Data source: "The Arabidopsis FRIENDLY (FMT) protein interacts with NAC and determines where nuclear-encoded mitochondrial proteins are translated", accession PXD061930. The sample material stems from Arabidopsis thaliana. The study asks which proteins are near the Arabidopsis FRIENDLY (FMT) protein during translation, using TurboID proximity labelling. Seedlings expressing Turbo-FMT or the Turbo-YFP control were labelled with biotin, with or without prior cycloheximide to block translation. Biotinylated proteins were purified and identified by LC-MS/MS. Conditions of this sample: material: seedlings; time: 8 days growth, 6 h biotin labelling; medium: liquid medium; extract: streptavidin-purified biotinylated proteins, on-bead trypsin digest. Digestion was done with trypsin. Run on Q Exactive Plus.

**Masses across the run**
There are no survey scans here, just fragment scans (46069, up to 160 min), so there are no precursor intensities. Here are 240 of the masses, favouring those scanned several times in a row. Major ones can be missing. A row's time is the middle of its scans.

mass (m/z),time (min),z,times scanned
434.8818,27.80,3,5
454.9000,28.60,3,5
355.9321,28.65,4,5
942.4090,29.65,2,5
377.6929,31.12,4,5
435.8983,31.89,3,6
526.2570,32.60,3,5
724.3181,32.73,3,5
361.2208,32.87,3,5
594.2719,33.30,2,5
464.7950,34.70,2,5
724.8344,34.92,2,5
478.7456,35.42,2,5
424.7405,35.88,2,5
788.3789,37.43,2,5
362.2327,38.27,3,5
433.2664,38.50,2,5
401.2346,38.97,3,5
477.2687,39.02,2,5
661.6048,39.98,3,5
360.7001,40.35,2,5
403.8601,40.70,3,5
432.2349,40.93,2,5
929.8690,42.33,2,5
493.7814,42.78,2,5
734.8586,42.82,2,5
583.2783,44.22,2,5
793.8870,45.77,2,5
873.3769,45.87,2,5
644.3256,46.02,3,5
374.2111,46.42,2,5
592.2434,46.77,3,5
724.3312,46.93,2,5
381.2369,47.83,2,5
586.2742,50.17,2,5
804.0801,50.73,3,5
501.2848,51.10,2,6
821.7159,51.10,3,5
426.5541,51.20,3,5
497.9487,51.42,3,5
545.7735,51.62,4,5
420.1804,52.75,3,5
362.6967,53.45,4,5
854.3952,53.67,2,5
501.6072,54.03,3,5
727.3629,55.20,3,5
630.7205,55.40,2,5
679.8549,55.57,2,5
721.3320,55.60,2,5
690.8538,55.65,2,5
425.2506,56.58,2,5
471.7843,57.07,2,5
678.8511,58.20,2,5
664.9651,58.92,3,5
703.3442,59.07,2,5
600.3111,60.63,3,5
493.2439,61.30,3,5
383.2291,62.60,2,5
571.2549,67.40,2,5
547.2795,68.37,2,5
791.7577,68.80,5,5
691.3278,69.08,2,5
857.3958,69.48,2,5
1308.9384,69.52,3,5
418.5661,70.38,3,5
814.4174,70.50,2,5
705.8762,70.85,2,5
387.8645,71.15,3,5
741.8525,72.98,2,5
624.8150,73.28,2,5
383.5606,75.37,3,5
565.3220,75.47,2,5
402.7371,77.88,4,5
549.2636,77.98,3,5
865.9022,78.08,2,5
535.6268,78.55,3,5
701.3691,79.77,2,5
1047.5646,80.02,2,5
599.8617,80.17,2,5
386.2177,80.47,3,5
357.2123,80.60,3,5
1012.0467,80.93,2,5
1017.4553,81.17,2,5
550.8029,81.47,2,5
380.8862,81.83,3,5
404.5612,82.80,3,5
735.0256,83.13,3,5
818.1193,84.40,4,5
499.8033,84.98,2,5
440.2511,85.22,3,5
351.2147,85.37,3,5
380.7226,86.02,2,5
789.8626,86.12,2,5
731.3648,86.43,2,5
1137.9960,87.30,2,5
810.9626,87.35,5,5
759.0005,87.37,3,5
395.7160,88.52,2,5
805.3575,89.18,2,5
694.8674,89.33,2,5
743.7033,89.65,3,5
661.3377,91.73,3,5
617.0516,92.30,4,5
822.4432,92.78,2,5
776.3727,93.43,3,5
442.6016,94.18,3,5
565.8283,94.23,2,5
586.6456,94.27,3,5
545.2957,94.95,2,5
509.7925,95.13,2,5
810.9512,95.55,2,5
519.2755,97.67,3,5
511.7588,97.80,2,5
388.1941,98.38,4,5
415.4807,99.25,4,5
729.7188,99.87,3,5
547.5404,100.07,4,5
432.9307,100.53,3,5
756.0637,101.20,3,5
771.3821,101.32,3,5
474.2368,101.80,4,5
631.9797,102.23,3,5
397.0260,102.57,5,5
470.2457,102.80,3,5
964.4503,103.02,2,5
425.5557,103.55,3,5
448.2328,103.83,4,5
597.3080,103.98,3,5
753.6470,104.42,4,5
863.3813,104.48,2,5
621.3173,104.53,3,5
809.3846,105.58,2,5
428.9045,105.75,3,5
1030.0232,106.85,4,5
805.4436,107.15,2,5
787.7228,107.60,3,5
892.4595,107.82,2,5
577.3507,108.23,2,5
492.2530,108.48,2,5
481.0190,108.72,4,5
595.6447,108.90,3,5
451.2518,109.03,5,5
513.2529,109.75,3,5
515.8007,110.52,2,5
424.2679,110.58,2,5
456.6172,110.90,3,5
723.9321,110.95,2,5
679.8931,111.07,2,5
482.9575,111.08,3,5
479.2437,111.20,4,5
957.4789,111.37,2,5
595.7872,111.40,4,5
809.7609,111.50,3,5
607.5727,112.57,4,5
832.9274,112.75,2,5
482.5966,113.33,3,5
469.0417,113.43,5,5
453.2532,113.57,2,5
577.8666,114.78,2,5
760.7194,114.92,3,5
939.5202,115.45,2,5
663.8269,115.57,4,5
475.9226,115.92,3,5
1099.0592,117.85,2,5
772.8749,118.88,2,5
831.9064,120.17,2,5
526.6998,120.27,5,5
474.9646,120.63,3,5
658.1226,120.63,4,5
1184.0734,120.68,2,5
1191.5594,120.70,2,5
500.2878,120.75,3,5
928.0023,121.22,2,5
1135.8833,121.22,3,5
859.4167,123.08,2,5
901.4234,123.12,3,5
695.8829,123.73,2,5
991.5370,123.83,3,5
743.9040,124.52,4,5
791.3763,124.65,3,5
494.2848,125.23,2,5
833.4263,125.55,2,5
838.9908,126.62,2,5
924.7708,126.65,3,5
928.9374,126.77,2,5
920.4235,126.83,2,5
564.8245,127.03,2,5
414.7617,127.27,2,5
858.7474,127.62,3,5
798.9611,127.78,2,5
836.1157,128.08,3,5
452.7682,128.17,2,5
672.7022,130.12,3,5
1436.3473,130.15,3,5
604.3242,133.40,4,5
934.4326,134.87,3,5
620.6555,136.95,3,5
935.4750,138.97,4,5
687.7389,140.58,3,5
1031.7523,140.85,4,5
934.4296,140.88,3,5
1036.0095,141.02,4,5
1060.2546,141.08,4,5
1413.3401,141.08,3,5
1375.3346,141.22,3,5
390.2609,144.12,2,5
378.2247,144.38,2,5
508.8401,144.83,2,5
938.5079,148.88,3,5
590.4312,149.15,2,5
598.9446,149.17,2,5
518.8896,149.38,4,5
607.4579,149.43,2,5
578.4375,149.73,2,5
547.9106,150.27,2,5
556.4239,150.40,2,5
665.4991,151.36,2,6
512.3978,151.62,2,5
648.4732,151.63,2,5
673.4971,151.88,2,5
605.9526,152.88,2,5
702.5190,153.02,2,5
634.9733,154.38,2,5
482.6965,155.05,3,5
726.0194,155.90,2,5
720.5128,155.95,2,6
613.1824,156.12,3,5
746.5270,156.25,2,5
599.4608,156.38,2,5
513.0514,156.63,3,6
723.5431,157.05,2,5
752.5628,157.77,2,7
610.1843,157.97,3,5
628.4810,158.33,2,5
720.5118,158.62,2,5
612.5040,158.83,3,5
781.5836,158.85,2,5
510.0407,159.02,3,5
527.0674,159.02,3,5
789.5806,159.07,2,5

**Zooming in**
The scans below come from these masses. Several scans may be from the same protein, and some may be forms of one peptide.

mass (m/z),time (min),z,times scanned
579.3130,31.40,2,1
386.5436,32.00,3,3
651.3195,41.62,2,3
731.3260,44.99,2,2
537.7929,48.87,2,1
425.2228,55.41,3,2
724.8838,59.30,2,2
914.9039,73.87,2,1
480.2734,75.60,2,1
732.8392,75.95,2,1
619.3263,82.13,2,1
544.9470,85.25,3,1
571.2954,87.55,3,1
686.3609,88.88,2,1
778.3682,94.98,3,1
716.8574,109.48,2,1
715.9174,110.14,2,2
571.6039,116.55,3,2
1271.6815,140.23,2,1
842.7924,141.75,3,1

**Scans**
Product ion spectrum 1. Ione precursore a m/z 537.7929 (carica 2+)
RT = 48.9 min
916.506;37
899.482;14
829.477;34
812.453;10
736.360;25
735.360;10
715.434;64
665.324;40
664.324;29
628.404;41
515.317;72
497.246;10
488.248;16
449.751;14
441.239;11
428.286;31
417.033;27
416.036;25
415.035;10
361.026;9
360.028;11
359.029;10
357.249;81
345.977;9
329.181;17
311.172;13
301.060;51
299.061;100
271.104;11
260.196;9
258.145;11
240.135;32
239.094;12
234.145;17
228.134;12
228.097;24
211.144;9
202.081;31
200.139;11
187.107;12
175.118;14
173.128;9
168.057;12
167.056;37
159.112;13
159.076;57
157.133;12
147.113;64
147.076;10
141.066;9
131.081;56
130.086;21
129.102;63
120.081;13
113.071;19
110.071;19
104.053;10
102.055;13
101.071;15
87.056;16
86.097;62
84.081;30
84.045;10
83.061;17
Explained peaks: y3+ at 357.25; y5+ at 515.32; y1+ at 147.11; y7+ at 715.43; y1-H2O+ at 129.10; imm L/I at 86.10; b2+ at 159.08; a2+ at 131.08; y6+ at 628.40; y9+ at 916.51; y8+ at 829.48; int(SN) at 202.08; y4+ at 428.29; imm K-NH3 at 84.08; b3-H2O+ at 228.10; y1-NH3+ at 130.09; imm N at 87.06; y9-H2O++ at 449.75; y9-NH3+ at 899.48; y8-NH3+ at 812.45; b2-H2O+ at 141.07; y2+ at 260.20; int(PI) at 211.14
Peptide matches:
1. ASSNSLSAPIK (confident, 99%)
Protein: Protein kinase superfamily protein (At4g24100, A0A1P8B4A5)

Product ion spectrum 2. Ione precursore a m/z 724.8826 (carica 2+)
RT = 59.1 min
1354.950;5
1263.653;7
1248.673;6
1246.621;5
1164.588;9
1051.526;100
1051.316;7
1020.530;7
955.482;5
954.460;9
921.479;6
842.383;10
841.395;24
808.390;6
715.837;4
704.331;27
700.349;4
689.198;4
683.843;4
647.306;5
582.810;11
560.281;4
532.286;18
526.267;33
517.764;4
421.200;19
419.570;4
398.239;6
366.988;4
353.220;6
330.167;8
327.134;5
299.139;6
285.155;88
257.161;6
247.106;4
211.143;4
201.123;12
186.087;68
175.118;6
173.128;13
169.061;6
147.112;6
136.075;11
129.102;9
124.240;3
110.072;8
Explained peaks: y10+ at 1051.53; b3+ at 285.16; b2+ at 186.09; y10++ at 526.27; y7+ at 704.33; y8+ at 841.40; y8++ at 421.20; y5+ at 532.29; y11++ at 582.81; imm H at 110.07; y1+ at 175.12; b4+ at 398.24; a3+ at 257.16; b2-NH3+ at 169.06; y6+ at 647.31; int(LP) at 211.14
Peptide matches:
1. GQVLPIHGDGSNVR (confident, 99%)
Protein: Trifunctional UDP-glucose 4,6-dehydratase/UDP-4-keto-6-deoxy-D-glucose 3,5-epimerase/UDP-4-keto-L-rhamnose-reductase RHM1 (RHM1, Q9SYM5)

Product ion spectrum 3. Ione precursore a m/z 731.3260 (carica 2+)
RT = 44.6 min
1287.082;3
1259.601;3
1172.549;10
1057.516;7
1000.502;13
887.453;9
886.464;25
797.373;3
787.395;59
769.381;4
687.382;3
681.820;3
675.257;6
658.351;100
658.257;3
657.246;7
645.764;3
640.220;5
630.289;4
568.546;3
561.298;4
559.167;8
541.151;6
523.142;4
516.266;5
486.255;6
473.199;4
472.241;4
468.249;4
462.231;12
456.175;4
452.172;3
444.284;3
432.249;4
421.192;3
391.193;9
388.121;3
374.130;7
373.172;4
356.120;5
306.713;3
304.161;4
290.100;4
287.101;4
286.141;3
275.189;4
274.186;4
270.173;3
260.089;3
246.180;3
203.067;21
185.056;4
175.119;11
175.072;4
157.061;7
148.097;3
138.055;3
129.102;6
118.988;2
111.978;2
Explained peaks: y6+ at 658.35; y7+ at 787.40; y8+ at 886.46; b2+ at 203.07; y9+ at 1000.50; y4+ at 462.23; y1+ at 175.12; y11+ at 1172.55; y3+ at 391.19; b6-NH3+ at 559.17; y10+ at 1057.52; b7-H2O+ at 657.25; int(SN[Deamidated]GN) at 374.13; b7+ at 675.26; y5+ at 561.30; y7-H2O+ at 769.38; a2+ at 175.07; b3+ at 290.10; y2+ at 304.16; y12++ at 630.29; b2-H2O+ at 185.06; y12+ at 1259.60; int(SN[Deamidated]G) at 260.09
Peptide matches:
1. SDSN[Deamidated]GNVEPVASER (confident, 99%)
Protein: Protein kinase superfamily protein (At4g24100, A0A1P8B4A5)

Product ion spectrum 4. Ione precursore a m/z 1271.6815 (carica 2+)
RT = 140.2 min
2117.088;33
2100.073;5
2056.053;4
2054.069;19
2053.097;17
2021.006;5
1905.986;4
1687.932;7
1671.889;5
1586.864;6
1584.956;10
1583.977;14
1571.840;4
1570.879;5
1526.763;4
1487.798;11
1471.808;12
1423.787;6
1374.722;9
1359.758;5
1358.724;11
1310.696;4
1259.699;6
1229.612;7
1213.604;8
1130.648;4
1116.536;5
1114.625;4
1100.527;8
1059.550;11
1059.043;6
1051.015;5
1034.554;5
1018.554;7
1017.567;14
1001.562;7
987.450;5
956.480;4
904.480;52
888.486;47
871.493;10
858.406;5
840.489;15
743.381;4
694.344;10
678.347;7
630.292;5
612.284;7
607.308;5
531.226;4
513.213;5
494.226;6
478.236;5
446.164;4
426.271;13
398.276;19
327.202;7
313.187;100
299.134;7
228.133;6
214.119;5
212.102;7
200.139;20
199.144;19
Explained peaks: b3+ at 313.19; y8+ at 904.48; y19+ at 2117.09; y2-H2O+ at 200.14; b2+ at 199.14; a4+ at 398.28; y19-CH4SO+ at 2053.10; y9+ at 1017.57; b4+ at 426.27; y19++ iso1 at 1059.55; y13+ at 1487.80; y6+ at 694.34; y12+ at 1374.72; int(PN) at 212.10; int(PNS) at 299.13; y15+ at 1687.93; int(VNI) at 327.20; y19++ at 1059.04; y4+ at 494.23; y14+ at 1586.86; int(NI) at 228.13; y11+ at 1259.70; y5+ at 607.31; int(VN) at 214.12; y19-NH3+ at 2100.07; int(PNSMTV) at 630.29; y10+ at 1130.65; int(PNSMT) at 531.23; y17+ at 1905.99; b9+ at 956.48
Peptide matches:
1. VVNIPNSMTVLDELLPISIEM[Oxidation]AK (confident, 99%)
Protein: Trifunctional UDP-glucose 4,6-dehydratase/UDP-4-keto-6-deoxy-D-glucose 3,5-epimerase/UDP-4-keto-L-rhamnose-reductase RHM1 (RHM1, Q9SYM5)

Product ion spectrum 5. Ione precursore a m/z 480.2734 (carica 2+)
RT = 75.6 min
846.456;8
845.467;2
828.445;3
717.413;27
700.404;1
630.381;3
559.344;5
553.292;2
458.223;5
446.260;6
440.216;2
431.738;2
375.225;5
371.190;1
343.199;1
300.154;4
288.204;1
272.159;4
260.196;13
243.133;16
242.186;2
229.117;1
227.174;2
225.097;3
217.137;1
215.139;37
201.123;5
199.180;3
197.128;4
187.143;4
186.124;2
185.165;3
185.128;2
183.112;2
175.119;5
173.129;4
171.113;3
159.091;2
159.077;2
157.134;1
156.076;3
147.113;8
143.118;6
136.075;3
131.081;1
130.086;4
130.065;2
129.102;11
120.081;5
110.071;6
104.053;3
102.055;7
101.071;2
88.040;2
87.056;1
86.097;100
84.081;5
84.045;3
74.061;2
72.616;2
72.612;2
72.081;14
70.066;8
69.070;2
Explained peaks: imm L/I at 86.10; a2+ at 215.14; y7+ at 717.41; b2+ at 243.13; y2+ at 260.20; y1-H2O+ at 129.10; y8+ at 846.46; y1+ at 147.11; imm E at 102.06; y4+ at 446.26; y3+ at 375.23; int(DL-CO) at 201.12; imm K-NH3 at 84.08; y5+ at 559.34; y1-NH3+ at 130.09; int(SAL) at 272.16; int(LAD) at 300.15; y6+ at 630.38; imm E-H2O at 84.05; y8-H2O+ at 828.45; y2-H2O+ at 242.19; int(SA) at 159.08; int(AL) at 185.13; imm D at 88.04; int(SA-CO) at 131.08; int(SALA) at 343.20; int(AL-CO) at 157.13; int(DL) at 229.12; int(ALAD) at 371.19
Peptide matches:
1. LESALADLK (confident, 99%)
Protein: Tubulin-folding cofactor A (TFCA, O04350)

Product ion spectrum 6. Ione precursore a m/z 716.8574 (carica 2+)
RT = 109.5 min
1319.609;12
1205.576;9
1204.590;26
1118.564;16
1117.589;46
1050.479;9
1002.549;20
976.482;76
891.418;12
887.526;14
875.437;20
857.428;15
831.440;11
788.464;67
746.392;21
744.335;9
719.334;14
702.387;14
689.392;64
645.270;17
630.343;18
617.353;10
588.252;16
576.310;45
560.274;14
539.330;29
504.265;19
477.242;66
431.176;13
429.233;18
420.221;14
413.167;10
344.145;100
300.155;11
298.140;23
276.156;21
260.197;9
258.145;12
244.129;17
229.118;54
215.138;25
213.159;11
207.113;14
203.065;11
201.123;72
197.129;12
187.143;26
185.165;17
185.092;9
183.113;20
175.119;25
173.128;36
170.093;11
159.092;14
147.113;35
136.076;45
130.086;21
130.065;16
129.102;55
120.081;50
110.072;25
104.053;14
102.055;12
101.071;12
Explained peaks: b3+ at 344.15; y8+ at 976.48; a2+ at 201.12; y1-H2O+ at 129.10; b2+ at 229.12; y1+ at 147.11; y10+ at 1204.59; y1-NH3+ at 130.09; y6+ at 746.39; y2+ at 276.16; y7+ at 875.44; y4+ at 504.27; y7-H2O+ at 857.43; y11+ at 1319.61; y2-H2O+ at 258.15; imm E at 102.06; y5+ at 617.35
Peptide matches:
1. LDDLTEELDIEK (confident, 99%)
Protein: Protein kinase superfamily protein (At4g24100, A0A1P8B4A5)

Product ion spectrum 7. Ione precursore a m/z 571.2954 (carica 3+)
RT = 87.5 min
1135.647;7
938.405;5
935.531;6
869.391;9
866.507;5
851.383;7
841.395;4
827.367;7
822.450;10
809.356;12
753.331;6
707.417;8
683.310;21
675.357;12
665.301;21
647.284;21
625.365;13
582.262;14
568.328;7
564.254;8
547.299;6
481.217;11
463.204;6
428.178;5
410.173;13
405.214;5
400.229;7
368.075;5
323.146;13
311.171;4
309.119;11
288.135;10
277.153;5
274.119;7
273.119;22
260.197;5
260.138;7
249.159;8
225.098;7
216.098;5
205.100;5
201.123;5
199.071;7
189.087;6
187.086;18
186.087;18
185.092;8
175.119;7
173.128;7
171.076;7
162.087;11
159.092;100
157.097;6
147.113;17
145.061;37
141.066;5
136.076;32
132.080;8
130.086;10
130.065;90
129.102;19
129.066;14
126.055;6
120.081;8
Explained peaks: y1-H2O+ at 129.10; y1+ at 147.11; y1-NH3+ at 130.09; y7+ at 822.45; y6+ at 707.42; b2-H2O+ at 199.07; y10++ at 568.33; y10+ at 1135.65; y8+ at 935.53; a2+ at 189.09; b4-H2O+ at 428.18; y2+ at 260.20
Peptide matches:
1. ESQTMSLIDHPNVIK (probable, 90%)
Protein: Protein kinase superfamily protein (At4g24100, A0A1P8B4A5)

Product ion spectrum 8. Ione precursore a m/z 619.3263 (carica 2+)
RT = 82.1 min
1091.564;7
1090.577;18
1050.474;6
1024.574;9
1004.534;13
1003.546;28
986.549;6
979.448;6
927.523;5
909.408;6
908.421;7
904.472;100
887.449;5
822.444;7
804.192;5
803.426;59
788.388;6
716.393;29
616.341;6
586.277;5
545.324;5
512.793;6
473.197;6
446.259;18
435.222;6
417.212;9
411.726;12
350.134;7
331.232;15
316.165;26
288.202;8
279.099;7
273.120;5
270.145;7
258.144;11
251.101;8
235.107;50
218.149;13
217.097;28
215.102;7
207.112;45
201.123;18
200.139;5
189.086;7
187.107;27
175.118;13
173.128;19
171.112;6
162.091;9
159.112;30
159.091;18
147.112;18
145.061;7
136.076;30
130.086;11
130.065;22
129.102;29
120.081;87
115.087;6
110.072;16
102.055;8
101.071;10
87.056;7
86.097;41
Explained peaks: y9+ at 904.47; imm F at 120.08; y8+ at 803.43; b2+ at 235.11; a2+ at 207.11; imm L/I at 86.10; int(SV-CO) at 159.11; y1-H2O+ at 129.10; y7+ at 716.39; y10+ at 1003.55; b2-H2O+ at 217.10; int(SV) at 187.11; b3-H2O+ at 316.17; y1+ at 147.11; y4+ at 446.26; y2-NH3+ at 201.12; y11+ at 1090.58; y3+ at 331.23; y2+ at 218.15; y1-NH3+ at 130.09; b4-H2O+ at 417.21; int(SG) at 145.06; int(TS) at 189.09; imm N at 87.06; int(VD) at 215.10; b4+ at 435.22; y9-NH3+ at 887.45; y5+ at 545.32; y2-H2O+ at 200.14
Peptide matches:
1. FSVTSGNVDLAK (confident, 99%)
Protein: Protein kinase superfamily protein (At4g24100, A0A1P8B4A5)

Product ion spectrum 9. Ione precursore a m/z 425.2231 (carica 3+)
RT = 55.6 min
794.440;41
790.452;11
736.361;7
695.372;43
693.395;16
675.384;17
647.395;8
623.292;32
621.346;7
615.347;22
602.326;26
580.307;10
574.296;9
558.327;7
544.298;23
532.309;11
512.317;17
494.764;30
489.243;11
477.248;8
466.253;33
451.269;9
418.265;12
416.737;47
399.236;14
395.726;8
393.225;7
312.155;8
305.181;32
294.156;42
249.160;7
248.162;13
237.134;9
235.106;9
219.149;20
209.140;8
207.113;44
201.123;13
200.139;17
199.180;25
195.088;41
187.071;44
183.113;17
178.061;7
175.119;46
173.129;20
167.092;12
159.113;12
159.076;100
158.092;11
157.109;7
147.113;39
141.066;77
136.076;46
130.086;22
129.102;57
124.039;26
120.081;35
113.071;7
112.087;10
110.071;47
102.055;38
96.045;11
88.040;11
Explained peaks: a2+ at 159.08; y1-H2O+ at 129.10; imm H at 110.07; imm Y at 136.08; b2+ at 187.07; y6+ at 695.37; int(VGH) at 294.16; y7+ at 794.44; y1+ at 147.11; imm E at 102.06; y8++ at 466.25; y3+ at 305.18; y9++ at 494.76; y10++ at 544.30; y1-NH3+ at 130.09; y2+ at 248.16; y4-NH3++ at 201.12; y4+ at 418.27; y5+ at 532.31; int(VGHV) at 393.23
Peptide matches:
1. GEVGHVYNIGTK (confident, 99%)
Protein: Trifunctional UDP-glucose 4,6-dehydratase/UDP-4-keto-6-deoxy-D-glucose 3,5-epimerase/UDP-4-keto-L-rhamnose-reductase RHM1 (RHM1, Q9SYM5)

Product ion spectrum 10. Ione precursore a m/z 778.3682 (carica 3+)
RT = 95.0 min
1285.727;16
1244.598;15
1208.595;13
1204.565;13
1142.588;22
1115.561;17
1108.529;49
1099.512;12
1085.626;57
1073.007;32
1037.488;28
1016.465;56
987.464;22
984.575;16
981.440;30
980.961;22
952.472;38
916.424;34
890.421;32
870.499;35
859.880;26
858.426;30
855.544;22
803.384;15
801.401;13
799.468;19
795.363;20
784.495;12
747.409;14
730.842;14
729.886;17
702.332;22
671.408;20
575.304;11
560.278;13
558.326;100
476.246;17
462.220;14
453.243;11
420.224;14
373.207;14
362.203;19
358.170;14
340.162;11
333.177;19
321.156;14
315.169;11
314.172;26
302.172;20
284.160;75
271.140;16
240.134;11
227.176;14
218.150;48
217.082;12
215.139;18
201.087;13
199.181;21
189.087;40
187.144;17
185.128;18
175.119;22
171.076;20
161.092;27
Explained peaks: b3-H2O+ at 284.16; y18++ at 1016.47; y2+ at 218.15; b2+ at 189.09; y16++ at 916.42; y19++ at 1073.01; y8+ at 858.43; a2+ at 161.09; y15++ at 859.88; int(LAE) at 314.17; y9+ at 987.46; y14++ at 795.36; b3+ at 302.17; b2-H2O+ at 171.08; y3+ at 333.18; y10+ at 1115.56; y11+ at 1244.60; b4+ at 373.21; y4+ at 462.22; y13++ at 730.84; y7+ at 801.40; y5+ at 575.30; y3-H2O+ at 315.17
Peptide matches:
1. STLAELEETDEKEGPEIEDAK (confident, 99%)
Protein: Tubulin-folding cofactor A (TFCA, O04350)
Likely interfering peptide: GSGFVAFSTPEEATR [z=2] - y1+ at 175.12; y4+ at 476.25; y7+ at 803.38; y8+ at 890.42; y9+ at 1037.49; y10+ at 1108.53

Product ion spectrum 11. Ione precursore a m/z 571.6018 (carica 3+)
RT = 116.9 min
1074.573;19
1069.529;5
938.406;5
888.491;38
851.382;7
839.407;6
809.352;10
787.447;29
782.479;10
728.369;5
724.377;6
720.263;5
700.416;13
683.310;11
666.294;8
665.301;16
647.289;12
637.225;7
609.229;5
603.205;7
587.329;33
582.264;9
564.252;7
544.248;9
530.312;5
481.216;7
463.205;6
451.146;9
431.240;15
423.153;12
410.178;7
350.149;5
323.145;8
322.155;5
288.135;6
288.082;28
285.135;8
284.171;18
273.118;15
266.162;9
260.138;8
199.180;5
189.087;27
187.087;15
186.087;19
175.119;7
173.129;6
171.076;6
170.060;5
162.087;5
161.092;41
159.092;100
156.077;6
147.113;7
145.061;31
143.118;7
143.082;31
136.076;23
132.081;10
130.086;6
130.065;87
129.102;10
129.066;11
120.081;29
Explained peaks: none
Peptide matches: unknown

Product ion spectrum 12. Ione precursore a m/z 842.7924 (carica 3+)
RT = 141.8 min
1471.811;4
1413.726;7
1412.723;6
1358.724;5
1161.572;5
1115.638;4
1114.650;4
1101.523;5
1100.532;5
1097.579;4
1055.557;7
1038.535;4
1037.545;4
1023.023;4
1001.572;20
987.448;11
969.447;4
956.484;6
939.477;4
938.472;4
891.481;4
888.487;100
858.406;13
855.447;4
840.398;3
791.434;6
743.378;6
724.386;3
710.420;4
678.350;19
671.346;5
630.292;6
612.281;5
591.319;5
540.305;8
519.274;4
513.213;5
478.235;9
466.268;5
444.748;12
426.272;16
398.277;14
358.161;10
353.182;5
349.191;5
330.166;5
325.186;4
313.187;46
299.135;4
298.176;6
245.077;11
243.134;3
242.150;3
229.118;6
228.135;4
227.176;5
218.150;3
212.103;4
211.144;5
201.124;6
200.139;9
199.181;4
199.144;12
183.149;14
Relative to scan 4, this peptide measures about 15.99 Da lighter. The peaks in common include scan 4's b2+, b3+, b4+ and b9+. Shifted by that mass: that scan's y4+ to 478.24, y5+ to 591.32, y6+ to 678.35, y8+ to 888.49, y9+ to 1001.57.
Explained peaks: y8+ at 888.49; b3+ at 313.19; y9+ at 1001.57; y6+ at 678.35; b4+ at 426.27; int(IP-CO) at 183.15; a4+ at 398.28; b2+ at 199.14; y8++ at 444.75; int(DE) at 245.08; int(LDE) at 358.16; y2-H2O+ at 200.14; y4+ at 478.24; int(PISIE) at 540.31; b10+ at 1055.56; b13+ iso1 at 1413.73; int(LD) at 229.12; y2-NH3+ at 201.12; int(PNSMTV) at 630.29; int(PIS) at 298.18; b9+ at 956.48; b13+ at 1412.72; y7+ at 791.43; int(IP) at 211.14; y12+ at 1358.72; y5+ at 591.32; int(SIE) at 330.17; int(PISIEM) at 671.35; y3+ at 349.19; int(LL) at 227.18; y10+ at 1114.65; b8+ at 855.45; b9-H2O+ iso1 at 939.48; int(PNS) at 299.14; b10-NH3+ at 1038.54; int(LL-CO) at 199.18; int(PN) at 212.10; b10-H2O+ at 1037.55; y13+ at 1471.81; int(NI) at 228.14; b9-H2O+ at 938.47; int(NIP) at 325.19; int(EL) at 243.13; y2+ at 218.15
Peptide matches:
1. VVNIPNSMTVLDELLPISIEMAK (confident, 99%)
Protein: Trifunctional UDP-glucose 4,6-dehydratase/UDP-4-keto-6-deoxy-D-glucose 3,5-epimerase/UDP-4-keto-L-rhamnose-reductase RHM1 (RHM1, Q9SYM5)

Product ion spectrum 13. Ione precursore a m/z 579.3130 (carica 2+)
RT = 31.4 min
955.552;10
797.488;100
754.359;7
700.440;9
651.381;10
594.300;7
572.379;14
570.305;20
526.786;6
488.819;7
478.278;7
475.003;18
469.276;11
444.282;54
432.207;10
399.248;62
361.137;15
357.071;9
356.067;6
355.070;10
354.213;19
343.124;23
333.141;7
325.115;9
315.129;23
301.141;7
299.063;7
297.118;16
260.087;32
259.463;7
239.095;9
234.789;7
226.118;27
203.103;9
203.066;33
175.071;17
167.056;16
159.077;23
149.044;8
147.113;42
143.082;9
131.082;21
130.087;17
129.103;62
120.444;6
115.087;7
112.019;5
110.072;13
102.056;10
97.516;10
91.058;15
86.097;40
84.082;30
Explained peaks: y7+ at 797.49; y1-H2O+ at 129.10; y7++ at 399.25; y4+ at 444.28; y1+ at 147.11; imm L/I at 86.10; b2+ at 203.07; b3+ at 260.09; imm K-NH3 at 84.08; int(PQ) at 226.12; b4-H2O+ at 343.12; int(GT) at 159.08; int(GT-CO) at 131.08; p-H2O++ at 570.31; int(PQK) at 354.21; y1-NH3+ at 130.09; a2+ at 175.07; b4+ at 361.14; y5+ at 572.38; y9-H2O++ at 469.28; int(PQKPSL) at 651.38; y9+ at 955.55; y6+ at 700.44; a4+ at 333.14; y9++ at 478.28; y10-H2O++ at 526.79
Peptide matches:
1. SN[Deamidated]GTPQKPSLK (confident, 98%)
Protein: Trifunctional UDP-glucose 4,6-dehydratase/UDP-4-keto-6-deoxy-D-glucose 3,5-epimerase/UDP-4-keto-L-rhamnose-reductase RHM1 (RHM1, Q9SYM5)

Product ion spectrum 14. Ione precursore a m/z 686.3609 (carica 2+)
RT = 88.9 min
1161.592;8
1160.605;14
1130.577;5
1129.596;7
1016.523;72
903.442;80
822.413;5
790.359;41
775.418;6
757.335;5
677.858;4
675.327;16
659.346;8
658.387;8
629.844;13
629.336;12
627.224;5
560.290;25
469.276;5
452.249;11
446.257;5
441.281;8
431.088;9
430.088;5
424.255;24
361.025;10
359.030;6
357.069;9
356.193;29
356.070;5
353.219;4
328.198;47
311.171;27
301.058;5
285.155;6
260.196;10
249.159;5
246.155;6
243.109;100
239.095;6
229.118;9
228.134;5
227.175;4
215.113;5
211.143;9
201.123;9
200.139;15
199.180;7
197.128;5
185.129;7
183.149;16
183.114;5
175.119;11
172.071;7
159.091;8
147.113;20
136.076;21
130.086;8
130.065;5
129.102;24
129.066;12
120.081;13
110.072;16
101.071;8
Explained peaks: b3+ at 243.11; y8+ at 903.44; y9+ at 1016.52; a4+ at 328.20; y7+ at 790.36; b4+ at 356.19; y1-H2O+ at 129.10; y1+ at 147.11; y6+ at 675.33; int(NI-CO) at 200.14; b2+ at 129.07; b5-NH3+ at 452.25; y2+ at 260.20; int(LD-CO) at 201.12; int(LD) at 229.12; a2+ at 101.07; y1-NH3+ at 130.09; a5+ at 441.28; int(GN) at 172.07; y10+ at 1129.60; int(IL-CO) at 199.18; int(GNI) at 285.16; int(NI) at 228.13; a3+ at 215.11; y4+ at 446.26; b5+ at 469.28; int(IL) at 227.18
Peptide matches:
1. AGNILLDDNGEIK (confident, 99%)
Protein: Protein kinase superfamily protein (At4g24100, A0A1P8B4A5)

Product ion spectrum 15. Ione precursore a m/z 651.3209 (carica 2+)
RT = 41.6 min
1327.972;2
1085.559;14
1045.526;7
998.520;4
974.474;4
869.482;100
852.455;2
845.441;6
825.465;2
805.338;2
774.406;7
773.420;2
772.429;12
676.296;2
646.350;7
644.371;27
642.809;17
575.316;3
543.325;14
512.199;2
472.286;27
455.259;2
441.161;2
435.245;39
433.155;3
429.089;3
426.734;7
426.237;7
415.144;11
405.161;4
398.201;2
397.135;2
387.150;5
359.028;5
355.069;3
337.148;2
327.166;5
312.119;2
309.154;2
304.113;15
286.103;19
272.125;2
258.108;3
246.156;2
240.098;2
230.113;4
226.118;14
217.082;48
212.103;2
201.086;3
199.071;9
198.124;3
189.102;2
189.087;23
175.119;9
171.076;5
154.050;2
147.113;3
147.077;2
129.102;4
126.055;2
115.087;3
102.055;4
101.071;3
Explained peaks: y8+ at 869.48; b2+ at 217.08; y8++ at 435.25; y4+ at 472.29; y6+ at 644.37; a2+ at 189.09; b3-H2O+ at 286.10; p-NH3++ at 642.81; b3+ at 304.11; int(PQ) at 226.12; y5+ at 543.33; y10+ at 1085.56; y7+ at 772.43; b4-H2O+ at 415.14; b2-H2O+ at 199.07; y1+ at 175.12; y8-H2O++ at 426.24; y8-NH3++ at 426.73; int(PQT) at 327.17; imm E at 102.06; y9+ at 998.52; int(QT) at 230.11; a4+ at 405.16; b4+ at 433.16; imm Q at 101.07; int(PQ-CO) at 198.12; b5-H2O+ at 512.20; y4-NH3+ at 455.26; int(QT-H2O) at 212.10; int(PQT-H2O) at 309.15; int(PQTA) at 398.20; y8-NH3+ at 852.46
Peptide matches:
1. SESEPQTAPTVR (confident, 99%)
Protein: Protein kinase superfamily protein (At4g24100, A0A1P8B4A5)

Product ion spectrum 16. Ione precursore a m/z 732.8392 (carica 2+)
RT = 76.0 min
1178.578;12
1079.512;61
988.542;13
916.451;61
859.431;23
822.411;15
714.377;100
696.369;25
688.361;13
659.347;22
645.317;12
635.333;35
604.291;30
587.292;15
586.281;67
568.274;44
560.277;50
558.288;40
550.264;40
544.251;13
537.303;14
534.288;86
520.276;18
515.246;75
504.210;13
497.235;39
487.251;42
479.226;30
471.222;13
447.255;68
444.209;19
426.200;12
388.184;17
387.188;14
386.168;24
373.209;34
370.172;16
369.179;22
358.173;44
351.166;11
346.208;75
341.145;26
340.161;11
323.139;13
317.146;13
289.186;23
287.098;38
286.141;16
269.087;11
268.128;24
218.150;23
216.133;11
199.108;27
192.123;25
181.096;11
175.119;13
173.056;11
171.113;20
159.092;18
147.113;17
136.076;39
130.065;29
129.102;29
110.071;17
Explained peaks: y8+ at 916.45; y9+ at 1079.51; a4+ at 358.17; imm Y at 136.08; b3+ at 287.10; y3+ at 373.21; y1-H2O+ at 129.10; b4+ at 386.17; y7+ at 859.43; y4+ at 520.28; y1+ at 147.11; y10+ at 1178.58; b2+ at 173.06; b3-H2O+ at 269.09
Peptide matches:
1. GN[Deamidated]NVYGPNQFPEK (probable, 95%)
Protein: Trifunctional UDP-glucose 4,6-dehydratase/UDP-4-keto-6-deoxy-D-glucose 3,5-epimerase/UDP-4-keto-L-rhamnose-reductase RHM1 (RHM1, Q9SYM5) (or a close relative)

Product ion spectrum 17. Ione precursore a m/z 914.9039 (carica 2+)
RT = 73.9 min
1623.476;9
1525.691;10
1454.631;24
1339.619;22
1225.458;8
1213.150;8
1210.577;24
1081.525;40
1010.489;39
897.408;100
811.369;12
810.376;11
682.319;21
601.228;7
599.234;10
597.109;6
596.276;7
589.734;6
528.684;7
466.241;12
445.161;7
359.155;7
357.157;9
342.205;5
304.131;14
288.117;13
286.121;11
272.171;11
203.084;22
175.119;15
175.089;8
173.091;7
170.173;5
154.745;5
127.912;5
Explained peaks: y7+ at 897.41; y9+ at 1081.53; y8+ at 1010.49; y12+ at 1454.63; y10+ at 1210.58; b2+ at 203.08; y11+ at 1339.62; y5+ at 682.32; y1+ at 175.12; b3+ at 304.13; int(TAD) at 288.12; y3+ at 466.24; b3-H2O+ at 286.12; y6+ at 810.38; y13+ at 1525.69; b4-H2O+ at 357.16; a2+ at 175.09; b6-H2O+ at 601.23; int(ATAD) at 359.16; int(ADEE) at 445.16; int(AT) at 173.09
Peptide matches:
1. MATADEEAISQSEYQR (confident, 99%)
Protein: Protein kinase superfamily protein (At4g24100, A0A1P8B4A5)

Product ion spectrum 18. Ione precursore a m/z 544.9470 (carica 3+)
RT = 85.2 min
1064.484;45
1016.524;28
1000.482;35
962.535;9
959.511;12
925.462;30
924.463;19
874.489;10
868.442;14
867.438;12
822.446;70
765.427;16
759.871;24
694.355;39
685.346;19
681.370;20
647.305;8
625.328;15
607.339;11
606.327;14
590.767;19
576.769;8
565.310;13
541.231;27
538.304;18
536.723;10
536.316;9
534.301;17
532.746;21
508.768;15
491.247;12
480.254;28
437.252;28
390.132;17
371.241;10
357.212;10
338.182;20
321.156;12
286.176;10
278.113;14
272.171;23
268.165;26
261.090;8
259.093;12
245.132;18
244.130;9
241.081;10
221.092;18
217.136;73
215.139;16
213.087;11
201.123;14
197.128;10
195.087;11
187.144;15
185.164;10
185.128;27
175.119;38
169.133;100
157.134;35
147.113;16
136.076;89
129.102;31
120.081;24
Explained peaks: imm Y at 136.08; a2+ at 217.14; y8+ at 822.45; y13++ at 694.36; y1+ at 175.12; y10+ at 1016.52; y3+ at 437.25; y9++ at 480.25; y14++ at 759.87; y2+ at 338.18; y13-H2O++ at 685.35; b2+ at 245.13; int(MEE) at 390.13; y7+ at 765.43; y10++ at 508.77; y11++ at 565.31; y9+ at 959.51; y2-NH3+ at 321.16; int(SAVV) at 357.21; y4+ at 536.32
Peptide matches:
1. LMEEIGHGASAVVYR as its M+1 isotope (confident, 99%)
Protein: Protein kinase superfamily protein (At4g24100, A0A1P8B4A5)

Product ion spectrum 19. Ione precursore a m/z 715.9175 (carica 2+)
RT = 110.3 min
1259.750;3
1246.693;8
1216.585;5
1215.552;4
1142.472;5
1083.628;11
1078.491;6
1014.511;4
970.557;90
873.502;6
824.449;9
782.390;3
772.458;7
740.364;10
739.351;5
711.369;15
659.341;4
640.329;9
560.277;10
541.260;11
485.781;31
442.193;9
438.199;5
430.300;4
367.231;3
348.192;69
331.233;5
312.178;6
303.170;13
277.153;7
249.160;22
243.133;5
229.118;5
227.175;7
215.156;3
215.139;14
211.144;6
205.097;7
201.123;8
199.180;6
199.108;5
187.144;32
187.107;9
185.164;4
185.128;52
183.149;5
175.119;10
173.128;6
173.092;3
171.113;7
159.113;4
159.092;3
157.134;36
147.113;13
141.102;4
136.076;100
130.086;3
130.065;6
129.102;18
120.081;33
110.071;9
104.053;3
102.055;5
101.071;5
Explained peaks: imm Y at 136.08; y9+ at 970.56; b3+ at 348.19; b2+ at 185.13; a2+ at 157.13; y9++ at 485.78; int(IY-CO) at 249.16; y1-H2O+ at 129.10; y1+ at 147.11; int(PTNEV) at 541.26; y10+ at 1083.63; int(PTNEVV) at 640.33; int(PTNE) at 442.19; int(EV-CO) at 201.12; y11+ at 1246.69; int(VA) at 171.11; int(IY) at 277.15; y7+ at 772.46; int(LP) at 211.14; y8+ at 873.50; imm E at 102.06; int(LP-CO) at 183.15; int(PT) at 199.11; int(EV) at 229.12; y3+ at 331.23; y4+ at 430.30; y1-NH3+ at 130.09
Peptide matches:
1. AIYLPTNEVVAIK (confident, 99%)
Protein: Protein kinase superfamily protein (At4g24100, A0A1P8B4A5)

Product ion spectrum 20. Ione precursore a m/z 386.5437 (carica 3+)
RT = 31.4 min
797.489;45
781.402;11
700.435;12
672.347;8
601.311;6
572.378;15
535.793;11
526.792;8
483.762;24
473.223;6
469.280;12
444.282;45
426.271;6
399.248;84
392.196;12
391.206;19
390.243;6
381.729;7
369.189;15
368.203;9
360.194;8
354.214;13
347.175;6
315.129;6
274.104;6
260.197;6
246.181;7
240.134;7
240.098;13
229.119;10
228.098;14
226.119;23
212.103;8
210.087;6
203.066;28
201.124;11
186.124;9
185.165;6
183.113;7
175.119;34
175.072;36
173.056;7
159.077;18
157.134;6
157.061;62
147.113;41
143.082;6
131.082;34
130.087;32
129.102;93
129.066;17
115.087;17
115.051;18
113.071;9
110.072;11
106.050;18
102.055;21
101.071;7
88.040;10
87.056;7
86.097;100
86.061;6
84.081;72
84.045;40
Same neutral mass as scan 13, at another charge and at about the same time. Recurring here: that scan's b2+, y1+, y4+, y5+, y6+, y7+ and y7++.
Explained peaks: imm L/I at 86.10; y1-H2O+ at 129.10; y7++ at 399.25; imm K-NH3 at 84.08; y7+ at 797.49; y4+ at 444.28; y1+ at 147.11; imm Q-NH3 at 84.05; a2+ at 175.07; y1-NH3+ at 130.09; b2+ at 203.07; y5+ at 572.38; int(PQK) at 354.21; y9-H2O++ at 469.28; y6+ at 700.44; y10++ at 535.79; y10-H2O++ at 526.79; imm Q at 101.07; int(N[Deamidated]GT) at 274.10; y2+ at 260.20; y4-H2O+ at 426.27; y7-H2O++ at 390.24
Peptide matches:
1. SN[Deamidated]GTPQKPSLK (confident, 99%)
Protein: Trifunctional UDP-glucose 4,6-dehydratase/UDP-4-keto-6-deoxy-D-glucose 3,5-epimerase/UDP-4-keto-L-rhamnose-reductase RHM1 (RHM1, Q9SYM5)

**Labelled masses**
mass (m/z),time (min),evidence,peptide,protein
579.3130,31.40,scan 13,SN[Deamidated]GTPQKPSLK,RHM1
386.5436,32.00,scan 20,SN[Deamidated]GTPQKPSLK,RHM1
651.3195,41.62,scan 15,SESEPQTAPTVR,Protein kinase superfamily protein (A0A1P8B4A5)
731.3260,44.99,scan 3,SDSN[Deamidated]GNVEPVASER,Protein kinase superfamily protein (A0A1P8B4A5)
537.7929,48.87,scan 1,ASSNSLSAPIK,Protein kinase superfamily protein (A0A1P8B4A5)
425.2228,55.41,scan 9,GEVGHVYNIGTK,RHM1
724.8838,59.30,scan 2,GQVLPIHGDGSNVR,RHM1
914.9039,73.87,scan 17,MATADEEAISQSEYQR,Protein kinase superfamily protein (A0A1P8B4A5)
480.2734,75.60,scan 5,LESALADLK,TFCA
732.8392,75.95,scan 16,GN[Deamidated]NVYGPNQFPEK,RHM1 (or a close relative)
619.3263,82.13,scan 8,FSVTSGNVDLAK,Protein kinase superfamily protein (A0A1P8B4A5)
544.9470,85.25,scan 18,LMEEIGHGASAVVYR as its M+1 isotope,Protein kinase superfamily protein (A0A1P8B4A5)
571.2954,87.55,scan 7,ESQTMSLIDHPNVIK,Protein kinase superfamily protein (A0A1P8B4A5)
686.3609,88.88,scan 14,AGNILLDDNGEIK,Protein kinase superfamily protein (A0A1P8B4A5)
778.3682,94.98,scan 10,STLAELEETDEKEGPEIEDAK,TFCA
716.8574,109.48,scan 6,LDDLTEELDIEK,Protein kinase superfamily protein (A0A1P8B4A5)
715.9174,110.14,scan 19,AIYLPTNEVVAIK,Protein kinase superfamily protein (A0A1P8B4A5)
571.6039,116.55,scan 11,unassigned,-
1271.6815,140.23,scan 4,VVNIPNSMTVLDELLPISIEM[Oxidation]AK,RHM1
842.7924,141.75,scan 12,VVNIPNSMTVLDELLPISIEMAK,RHM1

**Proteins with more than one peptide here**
- Scans 1, 3, 6, 7, 8, 14, 15, 17, 18 and 19: 10 peptides of Protein kinase superfamily protein (At4g24100, A0A1P8B4A5). These scans cover residues 51-78, 95-109, 175-187, 350-365, 500-511, 526-536, 559-570, 668-681 and 696-707 of its 725 residues.
- Scans 2, 4, 9, 12, 13, 16 and 20: 5 peptides of Trifunctional UDP-glucose 4,6-dehydratase/UDP-4-keto-6-deoxy-D-glucose 3,5-epimerase/UDP-4-keto-L-rhamnose-reductase RHM1 (RHM1, Q9SYM5). These scans cover residues 186-198, 210-223, 242-253, 376-386 and 562-584 of its 669 residues. 1 of the peptides could also come from a close relative.
- Scans 5 and 10: 2 peptides of Tubulin-folding cofactor A (TFCA, O04350). These scans cover residues 69-98 of its 113 residues.